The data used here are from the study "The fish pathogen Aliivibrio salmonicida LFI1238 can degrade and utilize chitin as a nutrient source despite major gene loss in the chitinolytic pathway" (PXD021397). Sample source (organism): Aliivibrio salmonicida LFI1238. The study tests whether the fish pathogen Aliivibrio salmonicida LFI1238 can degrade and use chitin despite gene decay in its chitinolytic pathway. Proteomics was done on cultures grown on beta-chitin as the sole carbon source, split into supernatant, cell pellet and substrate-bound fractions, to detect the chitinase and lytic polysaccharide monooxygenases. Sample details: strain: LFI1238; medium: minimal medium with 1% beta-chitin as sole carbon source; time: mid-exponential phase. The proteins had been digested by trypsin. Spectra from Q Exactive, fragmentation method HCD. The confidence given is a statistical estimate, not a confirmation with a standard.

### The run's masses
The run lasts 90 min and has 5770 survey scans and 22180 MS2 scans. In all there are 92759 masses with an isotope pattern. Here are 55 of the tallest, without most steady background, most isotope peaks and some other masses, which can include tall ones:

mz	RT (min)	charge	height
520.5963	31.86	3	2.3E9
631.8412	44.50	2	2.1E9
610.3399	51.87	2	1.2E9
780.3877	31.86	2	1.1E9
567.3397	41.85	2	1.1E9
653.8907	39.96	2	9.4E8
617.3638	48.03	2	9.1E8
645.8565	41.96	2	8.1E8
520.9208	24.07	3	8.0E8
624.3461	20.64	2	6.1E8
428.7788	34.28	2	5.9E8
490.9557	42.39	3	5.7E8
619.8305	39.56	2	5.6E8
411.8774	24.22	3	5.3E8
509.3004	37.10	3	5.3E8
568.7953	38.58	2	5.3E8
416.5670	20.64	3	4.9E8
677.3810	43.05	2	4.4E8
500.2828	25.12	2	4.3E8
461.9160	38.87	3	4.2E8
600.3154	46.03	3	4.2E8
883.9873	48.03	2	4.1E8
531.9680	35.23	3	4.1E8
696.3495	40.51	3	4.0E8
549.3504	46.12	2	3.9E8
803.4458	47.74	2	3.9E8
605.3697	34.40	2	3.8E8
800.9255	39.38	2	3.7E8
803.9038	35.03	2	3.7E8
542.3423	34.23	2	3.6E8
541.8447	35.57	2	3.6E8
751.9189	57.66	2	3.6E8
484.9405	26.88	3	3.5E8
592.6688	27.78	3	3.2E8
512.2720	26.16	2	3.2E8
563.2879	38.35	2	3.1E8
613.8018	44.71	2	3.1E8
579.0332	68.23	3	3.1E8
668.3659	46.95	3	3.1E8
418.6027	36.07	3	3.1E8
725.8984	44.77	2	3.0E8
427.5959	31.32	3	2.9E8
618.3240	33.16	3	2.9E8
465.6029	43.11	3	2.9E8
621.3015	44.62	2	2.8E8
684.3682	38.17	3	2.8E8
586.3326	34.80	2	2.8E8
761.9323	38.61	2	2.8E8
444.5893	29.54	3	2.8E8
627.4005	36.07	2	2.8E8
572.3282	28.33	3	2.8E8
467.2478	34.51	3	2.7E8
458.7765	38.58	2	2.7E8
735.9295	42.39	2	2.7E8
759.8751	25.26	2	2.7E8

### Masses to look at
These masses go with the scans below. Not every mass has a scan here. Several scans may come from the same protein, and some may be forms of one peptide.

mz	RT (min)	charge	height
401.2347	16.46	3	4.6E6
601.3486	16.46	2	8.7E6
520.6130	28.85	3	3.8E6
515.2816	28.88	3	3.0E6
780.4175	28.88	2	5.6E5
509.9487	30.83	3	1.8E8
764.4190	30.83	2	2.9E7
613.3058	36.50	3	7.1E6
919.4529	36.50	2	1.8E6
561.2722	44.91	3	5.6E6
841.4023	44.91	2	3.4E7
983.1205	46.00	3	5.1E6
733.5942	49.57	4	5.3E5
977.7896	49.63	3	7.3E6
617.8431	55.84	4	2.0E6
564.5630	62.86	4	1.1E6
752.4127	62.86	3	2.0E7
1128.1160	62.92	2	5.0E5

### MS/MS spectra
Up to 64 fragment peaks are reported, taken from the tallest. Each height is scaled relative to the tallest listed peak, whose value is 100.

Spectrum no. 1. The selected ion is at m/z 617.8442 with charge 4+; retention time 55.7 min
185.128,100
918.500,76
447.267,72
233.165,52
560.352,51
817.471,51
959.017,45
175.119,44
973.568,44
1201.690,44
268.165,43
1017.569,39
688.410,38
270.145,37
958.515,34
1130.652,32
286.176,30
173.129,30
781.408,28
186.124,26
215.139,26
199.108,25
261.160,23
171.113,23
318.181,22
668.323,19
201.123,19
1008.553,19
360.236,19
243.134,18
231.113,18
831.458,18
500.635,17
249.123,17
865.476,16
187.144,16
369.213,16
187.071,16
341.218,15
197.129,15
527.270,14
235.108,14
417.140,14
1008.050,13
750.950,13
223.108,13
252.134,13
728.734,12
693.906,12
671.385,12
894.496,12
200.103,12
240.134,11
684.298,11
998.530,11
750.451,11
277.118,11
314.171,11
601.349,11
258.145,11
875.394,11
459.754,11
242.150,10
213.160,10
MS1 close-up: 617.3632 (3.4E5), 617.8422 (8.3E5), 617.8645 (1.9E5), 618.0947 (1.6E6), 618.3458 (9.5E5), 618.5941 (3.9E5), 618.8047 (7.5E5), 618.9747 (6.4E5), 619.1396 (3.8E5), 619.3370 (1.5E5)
Marked peaks: y1 175.119; y3 360.236; y4 447.267; y5 560.352; y6 688.410; y8 918.500; y8++ 459.754; y9 1017.569; y10 1130.652; y11 1201.690; y11++ 601.349; y12++ 693.906; y13++ 750.451; y13+++ 500.635; y15++ 865.476; y16++ 958.515; y17++ 1008.050; b2 185.128; b3 286.176; y6-NH3 671.385; b3-H2O 268.165; AV internal 171.113; VT-CO internal 173.129; GK internal 186.124; IT-CO internal 187.144; IT-H2O internal 197.129; TP internal 199.108; VT internal 201.123; LV internal 213.160; IT internal 215.139; LSG-H2O internal 240.134; QL internal 242.150; TPA-H2O internal 252.134; LSG internal 258.145; TPA internal 270.145; TPAV internal 369.213; WDD internal 417.140; PAVWDD internal 684.298; y13++ M+1 750.950; y16++ M+1 959.017; y17++ M+1 1008.553
Proposed peptide: AITPAVWDDLK[+57.0215]ALVTEQLSGKR (prob. 90%)

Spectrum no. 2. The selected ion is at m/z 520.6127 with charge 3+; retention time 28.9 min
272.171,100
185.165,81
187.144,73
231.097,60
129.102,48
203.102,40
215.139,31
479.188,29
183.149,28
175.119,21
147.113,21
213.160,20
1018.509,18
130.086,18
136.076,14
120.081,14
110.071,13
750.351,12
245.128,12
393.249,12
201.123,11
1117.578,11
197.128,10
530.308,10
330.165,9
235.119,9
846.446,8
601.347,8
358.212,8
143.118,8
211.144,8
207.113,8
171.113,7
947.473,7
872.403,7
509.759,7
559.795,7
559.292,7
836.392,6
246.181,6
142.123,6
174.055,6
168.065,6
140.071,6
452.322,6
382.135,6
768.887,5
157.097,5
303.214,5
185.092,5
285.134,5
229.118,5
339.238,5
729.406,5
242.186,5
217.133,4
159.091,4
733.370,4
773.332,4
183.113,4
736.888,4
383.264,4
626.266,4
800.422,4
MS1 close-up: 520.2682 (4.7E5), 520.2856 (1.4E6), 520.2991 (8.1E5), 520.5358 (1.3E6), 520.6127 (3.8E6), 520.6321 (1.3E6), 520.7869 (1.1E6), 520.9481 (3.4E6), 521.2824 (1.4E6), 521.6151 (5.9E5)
Marked peaks: y1 147.113; y2 246.181; y3 393.249; y3++ 197.128; y4 530.308; y5 601.347; y6 729.406; y7 947.473; y8 1018.509; y8++ 509.759; y9 1117.578; y9++ 559.292; b2 213.160; y1-H2O 129.102; y1-NH3 130.086; a2 185.165; TEV internal 330.165; immonium H 110.071; immonium F 120.081; immonium W 159.091; y9++ M+1 559.795
Proposed peptide: VITEVAW[+31.9898]QAHFVK (prob. 90%)

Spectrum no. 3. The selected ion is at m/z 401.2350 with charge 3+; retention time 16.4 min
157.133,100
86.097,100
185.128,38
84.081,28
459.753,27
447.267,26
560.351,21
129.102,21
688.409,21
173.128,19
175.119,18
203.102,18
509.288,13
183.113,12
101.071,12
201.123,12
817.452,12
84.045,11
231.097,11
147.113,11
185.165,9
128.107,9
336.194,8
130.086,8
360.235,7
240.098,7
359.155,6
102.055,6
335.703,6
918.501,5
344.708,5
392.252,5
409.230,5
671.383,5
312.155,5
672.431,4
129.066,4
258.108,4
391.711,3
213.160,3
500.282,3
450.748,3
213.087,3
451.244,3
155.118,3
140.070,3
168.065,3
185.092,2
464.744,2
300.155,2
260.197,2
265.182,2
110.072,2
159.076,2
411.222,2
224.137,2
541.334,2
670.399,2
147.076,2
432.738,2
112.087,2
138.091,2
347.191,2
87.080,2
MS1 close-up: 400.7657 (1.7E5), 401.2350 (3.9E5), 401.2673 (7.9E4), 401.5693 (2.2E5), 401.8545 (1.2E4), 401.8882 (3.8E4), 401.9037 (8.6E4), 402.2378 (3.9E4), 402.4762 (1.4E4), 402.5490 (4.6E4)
Against scan 1, this peptide measures about 1266.66 Da lighter. Recurring here: scan 1's b2, y1, y3, y4, y5, y6, y8 and y8++.
Marked peaks: y1 175.119; y3 360.235; y4 447.267; y4++ 224.137; y5 560.351; y6 688.409; y6++ 344.708; y7 817.452; y7++ 409.230; y8 918.501; y8++ 459.753; y9++ 509.288; b2 185.128; y6-H2O 670.399; y6-NH3 671.383; y6-H2O++ 335.703; y6-NH3++ 336.194; y8-H2O++ 450.748; y8-NH3++ 451.244; y9-H2O++ 500.282; a2 157.133; VT-CO internal 173.128; VT-H2O internal 183.113; LV-CO internal 185.165; VT internal 201.123; TE-CO internal 203.102; TE-H2O internal 213.087; LV internal 213.160; TE internal 231.097; EQ-H2O internal 240.098; EQ internal 258.108; TEQ internal 359.155; immonium E-H2O 84.045; immonium K-NH3 84.081; immonium L/I 86.097; immonium Q 101.071; immonium E 102.055; immonium R-NH3 112.087
Proposed peptide: ALVTEQLSGKR (prob. 99%)

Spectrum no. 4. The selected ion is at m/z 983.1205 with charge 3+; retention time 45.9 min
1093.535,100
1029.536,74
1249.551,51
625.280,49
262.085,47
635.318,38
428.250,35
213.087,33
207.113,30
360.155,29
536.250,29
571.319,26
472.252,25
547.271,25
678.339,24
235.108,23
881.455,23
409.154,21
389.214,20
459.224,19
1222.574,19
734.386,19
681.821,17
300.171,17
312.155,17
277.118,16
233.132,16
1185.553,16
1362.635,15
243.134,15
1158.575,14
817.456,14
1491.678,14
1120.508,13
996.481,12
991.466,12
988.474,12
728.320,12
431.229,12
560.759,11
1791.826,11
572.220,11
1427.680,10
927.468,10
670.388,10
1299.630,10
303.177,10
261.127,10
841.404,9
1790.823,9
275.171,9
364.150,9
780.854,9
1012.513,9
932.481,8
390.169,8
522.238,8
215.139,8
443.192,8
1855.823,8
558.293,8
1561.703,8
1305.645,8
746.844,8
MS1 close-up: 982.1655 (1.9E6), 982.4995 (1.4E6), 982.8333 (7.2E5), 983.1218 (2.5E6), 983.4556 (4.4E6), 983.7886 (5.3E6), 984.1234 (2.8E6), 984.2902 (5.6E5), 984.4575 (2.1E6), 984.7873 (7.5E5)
Marked peaks: y3 275.171; y4 389.214; y5 536.250; y6 635.318; y7 734.386; y8 881.455; y9 996.481; y10 1093.535; y10++ 547.271; y11 1222.574; b2 262.085; b3 409.154; b4 522.238; b5 678.339; b8 991.466; b9 1120.508; b9++ 560.759; b10 1249.551; b10++ 625.280; b11 1362.635; b11++ 681.821; b12 1491.678; y5-CH4SO 472.252; y6-CH4SO 571.319; y7-CH4SO 670.388; y8-CH4SO 817.456; y9-CH4SO 932.481; y10-CH4SO 1029.536; y11-CH4SO 1158.575; y12-CH4SO 1305.645; b8-CH4SO 927.468; b10-CH4SO 1185.553; b12-CH4SO 1427.680; b13-H2O++ 780.854; b15-CH4SO 1790.823; SF-CO internal 207.113; PD internal 213.087; EL-CO internal 215.139; SF internal 235.108; EL internal 243.134; FE internal 277.118; PDF internal 360.155; ESF internal 364.150; PDFV internal 459.224; PDFVV internal 558.293; PTDEE internal 572.220; b15-CH4SO M+1 1791.826
Proposed peptide: NM[+15.9949]FIRPTDEELESFEPDFVVM[+15.9949]NGAK (prob. 99%)

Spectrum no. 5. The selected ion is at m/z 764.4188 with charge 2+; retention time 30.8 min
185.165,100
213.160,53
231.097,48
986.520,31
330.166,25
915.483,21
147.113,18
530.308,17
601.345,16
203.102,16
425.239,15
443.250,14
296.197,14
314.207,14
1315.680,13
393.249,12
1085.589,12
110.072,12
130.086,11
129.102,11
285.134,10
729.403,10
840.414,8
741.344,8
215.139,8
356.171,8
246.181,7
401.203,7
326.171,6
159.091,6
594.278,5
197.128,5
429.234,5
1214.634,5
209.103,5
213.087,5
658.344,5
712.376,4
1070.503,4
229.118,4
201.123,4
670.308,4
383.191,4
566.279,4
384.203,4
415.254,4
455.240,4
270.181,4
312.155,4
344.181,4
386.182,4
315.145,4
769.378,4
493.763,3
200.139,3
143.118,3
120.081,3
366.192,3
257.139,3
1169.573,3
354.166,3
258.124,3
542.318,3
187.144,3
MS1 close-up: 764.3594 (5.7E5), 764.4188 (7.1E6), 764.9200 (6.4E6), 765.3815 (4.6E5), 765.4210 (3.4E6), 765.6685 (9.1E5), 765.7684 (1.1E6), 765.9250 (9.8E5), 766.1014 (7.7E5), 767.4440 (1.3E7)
Against scan 2, this peptide measures about 31.99 Da lighter. Recurring here: that scan's b2, y1, y2, y3, y4, y5 and y6. Moved by the same mass, divided by the ion's charge: scan 2's y7 to 915.483, y8 to 986.520, y8++ to 493.763, y9 to 1085.589.
Marked peaks: y1 147.113; y2 246.181; y3 393.249; y4 530.308; y5 601.345; y6 729.403; y7 915.483; y8 986.520; y8++ 493.763; y9 1085.589; y10 1214.634; y11 1315.680; y11++ 658.344; b2 213.160; b3 314.207; b4 443.250; b5 542.318; y1-H2O 129.102; y1-NH3 130.086; y6-NH3 712.376; b3-H2O 296.197; b4-H2O 425.239; a2 185.165; a4 415.254; IT-CO internal 187.144; IT-H2O internal 197.128; EV-CO internal 201.123; TE-CO internal 203.102; AH internal 209.103; TE-H2O internal 213.087; IT internal 215.139; EV internal 229.118; TE internal 231.097; HF-CO internal 257.139; AW internal 258.124; HF internal 285.134; TEV-H2O internal 312.155; WQ internal 315.145; ITE-H2O internal 326.171; TEV internal 330.166; ITE internal 344.181; AHF internal 356.171; HFV internal 384.203; AWQ internal 386.182; TEVA internal 401.203; AHFV internal 455.240; immonium H 110.072; immonium F 120.081; immonium W 159.091
Proposed peptide: VITEVAWQAHFVK (prob. 99%)

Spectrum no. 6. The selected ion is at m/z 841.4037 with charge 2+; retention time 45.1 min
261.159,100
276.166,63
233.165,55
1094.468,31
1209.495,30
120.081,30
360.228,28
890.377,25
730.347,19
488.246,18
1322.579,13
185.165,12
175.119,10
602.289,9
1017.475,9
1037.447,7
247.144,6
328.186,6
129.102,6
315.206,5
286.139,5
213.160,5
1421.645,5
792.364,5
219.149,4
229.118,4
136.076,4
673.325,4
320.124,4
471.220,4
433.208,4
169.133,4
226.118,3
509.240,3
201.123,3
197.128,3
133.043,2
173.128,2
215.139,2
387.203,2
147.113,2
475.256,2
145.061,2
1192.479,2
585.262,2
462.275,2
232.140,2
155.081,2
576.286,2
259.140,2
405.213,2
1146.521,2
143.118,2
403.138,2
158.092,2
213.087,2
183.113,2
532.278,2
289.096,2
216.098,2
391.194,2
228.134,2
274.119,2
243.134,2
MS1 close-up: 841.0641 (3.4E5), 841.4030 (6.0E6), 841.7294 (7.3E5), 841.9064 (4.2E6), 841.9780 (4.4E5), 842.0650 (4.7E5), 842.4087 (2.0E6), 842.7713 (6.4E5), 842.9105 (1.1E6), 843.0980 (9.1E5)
Marked peaks: y1 175.119; y2 276.166; y3 391.194; y4 488.246; y5 602.289; y6 673.325; y7 730.347; y8 890.377; y9 1037.447; y10 1094.468; y11 1209.495; y12 1322.579; y13 1421.645; b2 261.159; b3 360.228; y1-NH3 158.092; y2-NH3 259.140; y4-NH3 471.220; y5-NH3 585.262; y11-NH3 1192.479; a2 233.165; VI-CO internal 185.165; ID-CO internal 201.123; PD internal 213.087; VI internal 213.160; FV-CO internal 219.149; ID internal 229.118; FV internal 247.144; IDG internal 286.139; C[+57.0215]GA internal 289.096; DGF internal 320.124; VID internal 328.186; C[+57.0215]GAN internal 403.138; IDGF internal 433.208; FVID internal 475.256; immonium F 120.081; immonium C(cam) 133.043
Proposed peptide: LFVIDGFC[+57.0215]GANPDTR (prob. 99%)

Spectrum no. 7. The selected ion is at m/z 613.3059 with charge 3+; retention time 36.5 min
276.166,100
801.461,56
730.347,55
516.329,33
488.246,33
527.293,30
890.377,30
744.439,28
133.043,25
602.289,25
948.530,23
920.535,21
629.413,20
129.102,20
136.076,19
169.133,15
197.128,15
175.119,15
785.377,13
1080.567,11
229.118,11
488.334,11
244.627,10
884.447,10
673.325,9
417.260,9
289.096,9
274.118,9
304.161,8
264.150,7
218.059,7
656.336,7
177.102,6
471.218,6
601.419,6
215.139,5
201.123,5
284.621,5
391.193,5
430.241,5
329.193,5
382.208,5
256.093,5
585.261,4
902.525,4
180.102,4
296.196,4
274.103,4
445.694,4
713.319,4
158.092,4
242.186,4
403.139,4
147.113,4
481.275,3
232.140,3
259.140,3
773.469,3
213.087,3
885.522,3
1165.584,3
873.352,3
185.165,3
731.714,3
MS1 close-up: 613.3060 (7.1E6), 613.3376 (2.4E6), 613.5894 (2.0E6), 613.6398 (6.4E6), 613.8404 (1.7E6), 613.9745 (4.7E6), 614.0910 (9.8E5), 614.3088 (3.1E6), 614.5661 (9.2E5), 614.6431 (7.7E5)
Against scan 6, the neutral mass is about 156.10 Da heavier. Shared peaks include scan 6's y1, y2, y3, y4, y5, y6, y7 and y8. Moved by the same mass: scan 6's b2 to 417.260 (b3 here), b3 to 516.329 (b4 here).
Marked peaks: y1 175.119; y2 276.166; y3 391.193; y4 488.246; y4++ 244.627; y5 602.289; y6 673.325; y7 730.347; y8 890.377; y8++ 445.694; b3 417.260; b4 516.329; b5 629.413; b6 744.439; b7 801.461; b8 948.530; b10 1165.584; y1-NH3 158.092; y2-NH3 259.140; y4-NH3 471.218; y5-NH3 585.261; y7-NH3 713.319; y8-NH3 873.352; a4 488.334; a5 601.419; a7 773.469; a8 920.535; ID-CO internal 201.123; PD internal 213.087; C[+57.0215]G internal 218.059; ID internal 229.118; C[+57.0215]GA internal 289.096; C[+57.0215]GAN internal 403.139; immonium C(cam) 133.043
Proposed peptide: RLFVIDGFC[+57.0215]GANPDTR (prob. 99%)

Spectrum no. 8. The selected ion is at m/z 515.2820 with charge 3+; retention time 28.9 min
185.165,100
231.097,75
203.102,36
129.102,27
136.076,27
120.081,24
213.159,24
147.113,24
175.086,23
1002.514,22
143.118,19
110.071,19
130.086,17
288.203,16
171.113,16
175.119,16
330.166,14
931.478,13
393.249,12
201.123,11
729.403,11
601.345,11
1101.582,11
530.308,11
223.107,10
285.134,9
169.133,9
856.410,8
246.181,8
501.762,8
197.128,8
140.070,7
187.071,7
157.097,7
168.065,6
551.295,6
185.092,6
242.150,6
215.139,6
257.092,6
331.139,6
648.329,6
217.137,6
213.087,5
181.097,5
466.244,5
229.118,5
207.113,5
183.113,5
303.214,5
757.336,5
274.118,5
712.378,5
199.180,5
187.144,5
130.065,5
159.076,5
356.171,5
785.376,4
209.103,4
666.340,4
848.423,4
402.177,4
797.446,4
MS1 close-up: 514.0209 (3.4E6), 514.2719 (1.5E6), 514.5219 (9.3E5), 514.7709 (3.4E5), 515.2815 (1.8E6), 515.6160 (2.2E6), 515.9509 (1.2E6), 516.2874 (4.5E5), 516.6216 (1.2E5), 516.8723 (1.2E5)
Compared with scan 5, this peptide measures about 16.00 Da heavier. Shared peaks include that scan's b2, y1, y2, y3, y4, y5 and y6. Shifted by that mass, divided by the ion's charge: scan 5's y7 to 931.478, y8 to 1002.514, y8++ to 501.762, y9 to 1101.582, y11++ to 666.340.
Marked peaks: y1 147.113; y2 246.181; y3 393.249; y3++ 197.128; y4 530.308; y5 601.345; y6 729.403; y7 931.478; y7++ 466.244; y8 1002.514; y8++ 501.762; y9 1101.582; y9++ 551.295; y11++ 666.340; b2 213.159; y1-H2O 129.102; y1-NH3 130.086; y6-NH3 712.378; a2 185.165; VA-CO internal 143.118; VA internal 171.113; IT-CO internal 187.144; EV-CO internal 201.123; TE-CO internal 203.102; AH internal 209.103; TE-H2O internal 213.087; IT internal 215.139; EV internal 229.118; TE internal 231.097; AW[+15.9949] internal 274.118; HF internal 285.134; TEV internal 330.166; W[+15.9949]Q internal 331.139; AHF internal 356.171; AW[+15.9949]Q internal 402.177; immonium H 110.071; immonium F 120.081
Proposed peptide: VITEVAW[+15.9949]QAHFVK (prob. 90%)

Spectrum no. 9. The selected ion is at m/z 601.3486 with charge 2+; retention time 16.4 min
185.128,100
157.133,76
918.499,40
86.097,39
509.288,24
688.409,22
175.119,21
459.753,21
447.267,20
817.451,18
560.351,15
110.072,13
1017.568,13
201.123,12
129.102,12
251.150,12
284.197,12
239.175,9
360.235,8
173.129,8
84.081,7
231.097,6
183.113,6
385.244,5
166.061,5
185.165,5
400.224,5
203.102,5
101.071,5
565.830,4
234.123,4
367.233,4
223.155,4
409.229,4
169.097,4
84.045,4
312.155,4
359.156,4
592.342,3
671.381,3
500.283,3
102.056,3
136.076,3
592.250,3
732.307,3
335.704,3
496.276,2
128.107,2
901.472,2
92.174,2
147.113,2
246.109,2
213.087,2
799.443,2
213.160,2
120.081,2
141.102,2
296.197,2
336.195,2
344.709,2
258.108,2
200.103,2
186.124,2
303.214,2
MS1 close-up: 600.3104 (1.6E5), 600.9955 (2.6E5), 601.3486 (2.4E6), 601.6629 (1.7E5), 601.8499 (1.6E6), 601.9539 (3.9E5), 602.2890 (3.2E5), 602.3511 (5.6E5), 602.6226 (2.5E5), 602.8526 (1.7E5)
Same neutral mass as scan 3, at another charge and at about the same time. The peaks in common include scan 3's y5, y6, y6++, y7, y7++, y8, y8++ and y9++.
Marked peaks: y1 175.119; y2 303.214; y3 360.235; y4 447.267; y5 560.351; y6 688.409; y6++ 344.709; y7 817.451; y7++ 409.229; y8 918.499; y8++ 459.753; y9 1017.568; y9++ 509.288; y10++ 565.830; b2 185.128; b3 284.197; b4 385.244; y6-NH3 671.381; y6-H2O++ 335.704; y6-NH3++ 336.195; y7-H2O 799.443; y7-H2O++ 400.224; y8-NH3 901.472; y9-H2O++ 500.283; b4-H2O 367.233; b5-H2O 496.276; a2 157.133; parent-H2O++ 592.342; VT-CO internal 173.129; VT-H2O internal 183.113; LV-CO internal 185.165; GK internal 186.124; VT internal 201.123; TE-CO internal 203.102; TE-H2O internal 213.087; LV internal 213.160; TE internal 231.097; EQ internal 258.108; TEQ internal 359.156; immonium E-H2O 84.045; immonium K-NH3 84.081; immonium L/I 86.097; immonium Q 101.071; immonium E 102.056
Proposed peptide: ALVTEQLSGKR (prob. 99%)

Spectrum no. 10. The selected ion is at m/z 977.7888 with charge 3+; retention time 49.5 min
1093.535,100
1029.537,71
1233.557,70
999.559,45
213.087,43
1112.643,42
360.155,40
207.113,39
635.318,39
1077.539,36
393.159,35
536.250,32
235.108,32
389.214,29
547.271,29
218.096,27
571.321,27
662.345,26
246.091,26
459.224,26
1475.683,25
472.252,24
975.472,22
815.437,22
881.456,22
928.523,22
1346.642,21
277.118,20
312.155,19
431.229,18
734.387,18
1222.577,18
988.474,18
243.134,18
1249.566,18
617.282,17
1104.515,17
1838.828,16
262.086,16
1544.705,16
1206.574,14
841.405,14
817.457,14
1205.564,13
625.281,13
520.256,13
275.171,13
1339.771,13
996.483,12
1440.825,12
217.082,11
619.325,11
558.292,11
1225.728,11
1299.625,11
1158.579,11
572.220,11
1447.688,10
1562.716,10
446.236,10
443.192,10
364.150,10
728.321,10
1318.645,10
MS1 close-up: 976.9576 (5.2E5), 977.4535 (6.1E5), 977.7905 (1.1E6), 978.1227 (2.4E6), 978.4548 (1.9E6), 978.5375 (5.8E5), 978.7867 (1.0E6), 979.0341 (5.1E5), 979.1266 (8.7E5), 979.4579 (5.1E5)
Compared with scan 4, this peptide measures about 16.00 Da lighter. Shared peaks include scan 4's y5, y6, y7, y8, y9, y10, y10++ and y11. Shifted by that mass: scan 4's b2 to 246.091, b3 to 393.159, b5 to 662.345, b8 to 975.472, b9 to 1104.515.
Marked peaks: y3 275.171; y4 389.214; y5 536.250; y6 635.318; y7 734.387; y8 881.456; y9 996.483; y10 1093.535; y10++ 547.271; y11 1222.577; b2 246.091; b3 393.159; b5 662.345; b8 975.472; b9 1104.515; b10 1233.557; b10++ 617.282; b11 1346.642; b12 1475.683; b13 1562.716; b15 1838.828; y5-CH4SO 472.252; y6-CH4SO 571.321; y8-CH4SO 817.457; y10-CH4SO 1029.537; y11-CH4SO 1158.579; b13-H2O 1544.705; a2 218.096; a10 1205.564; a11 1318.645; a12 1447.688; SF-CO internal 207.113; PD internal 213.087; TD internal 217.082; SF internal 235.108; EL internal 243.134; M[+15.9949]N internal 262.086; FE internal 277.118; PDF internal 360.155; ESF internal 364.150; PDFV internal 459.224; PDFVV internal 558.292; PTDEE internal 572.220; a10 M+1 1206.574
Proposed peptide: NMFIRPTDEELESFEPDFVVM[+15.9949]NGAK (prob. 99%)

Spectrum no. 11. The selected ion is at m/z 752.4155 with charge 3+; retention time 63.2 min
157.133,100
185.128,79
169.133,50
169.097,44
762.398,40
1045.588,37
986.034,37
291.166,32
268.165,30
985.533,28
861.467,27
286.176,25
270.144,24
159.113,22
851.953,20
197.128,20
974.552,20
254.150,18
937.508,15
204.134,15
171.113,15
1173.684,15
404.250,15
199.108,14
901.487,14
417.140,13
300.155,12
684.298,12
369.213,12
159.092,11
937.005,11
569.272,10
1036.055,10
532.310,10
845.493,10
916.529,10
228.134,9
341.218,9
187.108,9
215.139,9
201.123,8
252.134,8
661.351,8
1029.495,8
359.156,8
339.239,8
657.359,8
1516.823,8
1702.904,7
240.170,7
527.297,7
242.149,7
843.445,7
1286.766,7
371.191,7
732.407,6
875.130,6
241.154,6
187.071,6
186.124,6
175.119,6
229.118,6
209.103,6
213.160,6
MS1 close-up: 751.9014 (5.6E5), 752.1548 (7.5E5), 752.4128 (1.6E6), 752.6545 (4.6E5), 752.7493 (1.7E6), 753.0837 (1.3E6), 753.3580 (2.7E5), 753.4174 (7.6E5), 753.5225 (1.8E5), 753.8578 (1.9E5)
Against scan 1, this peptide measures about 213.12 Da lighter. The peaks in common include that scan's b2 and b3. Moved by the same mass, divided by the ion's charge: scan 1's y16++ to 851.953 (y15++ here), y17++ to 901.487 (y16++ here).
Marked peaks: y2 204.134; y3 291.166; y4 404.250; y5 532.310; y6 661.351; y7 762.398; y8 861.467; y9 974.552; y10 1045.588; y11 1173.684; y12 1286.766; y14 1516.823; y15 1702.904; y15++ 851.953; y16++ 901.487; y17++ 937.005; y18++ 985.533; y18+++ 657.359; y19++ 1036.055; b2 185.128; b3 286.176; y2-H2O 186.124; y2-NH3 187.108; b3-H2O 268.165; a2 157.133; PA internal 169.097; AV internal 171.113; IT-H2O internal 197.128; TP internal 199.108; VT internal 201.123; LV internal 213.160; IT internal 215.139; DL internal 229.118; QL internal 242.149; TPA-H2O internal 252.134; TPA internal 270.144; TEQ internal 359.156; TPAV internal 369.213; EQL internal 371.191; WDD internal 417.140; PAVWD internal 569.272; PAVWDD internal 684.298; immonium W 159.092; y17++ M+1 937.508; y18++ M+1 986.034
Proposed peptide: AITPAVWDDLKALVTEQLSGK (prob. 99%)

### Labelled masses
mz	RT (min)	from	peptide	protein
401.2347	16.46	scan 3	ALVTEQLSGKR	pckA
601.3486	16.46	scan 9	ALVTEQLSGKR	pckA
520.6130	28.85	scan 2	VITEVAW[+31.9898]QAHFVK	pckA
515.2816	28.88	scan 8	VITEVAW[+15.9949]QAHFVK	pckA
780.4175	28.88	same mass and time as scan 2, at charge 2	VITEVAW[+31.9898]QAHFVK	pckA
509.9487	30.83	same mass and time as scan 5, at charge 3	VITEVAWQAHFVK	pckA
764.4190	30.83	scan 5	VITEVAWQAHFVK	pckA
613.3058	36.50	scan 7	RLFVIDGFC[+57.0215]GANPDTR	pckA
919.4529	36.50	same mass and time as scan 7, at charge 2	RLFVIDGFC[+57.0215]GANPDTR	pckA
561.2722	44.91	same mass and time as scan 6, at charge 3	LFVIDGFC[+57.0215]GANPDTR	pckA
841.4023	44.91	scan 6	LFVIDGFC[+57.0215]GANPDTR	pckA
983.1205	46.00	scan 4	NM[+15.9949]FIRPTDEELESFEPDFVVM[+15.9949]NGAK	pckA
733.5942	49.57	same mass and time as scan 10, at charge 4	NMFIRPTDEELESFEPDFVVM[+15.9949]NGAK	pckA
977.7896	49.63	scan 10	NMFIRPTDEELESFEPDFVVM[+15.9949]NGAK	pckA
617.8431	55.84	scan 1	AITPAVWDDLK[+57.0215]ALVTEQLSGKR	pckA
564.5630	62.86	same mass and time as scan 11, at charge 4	AITPAVWDDLKALVTEQLSGK	pckA
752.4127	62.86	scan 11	AITPAVWDDLKALVTEQLSGK	pckA
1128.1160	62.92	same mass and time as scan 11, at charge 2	AITPAVWDDLKALVTEQLSGK	pckA

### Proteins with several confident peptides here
- Scans 1, 2, 3, 4, 5, 6, 7, 8, 9, 10 and 11: 7 peptides of Phosphoenolpyruvate carboxykinase (ATP) (pckA, B6EGP7). These scans cover residues 96-132 and 137-174 of its 541 residues.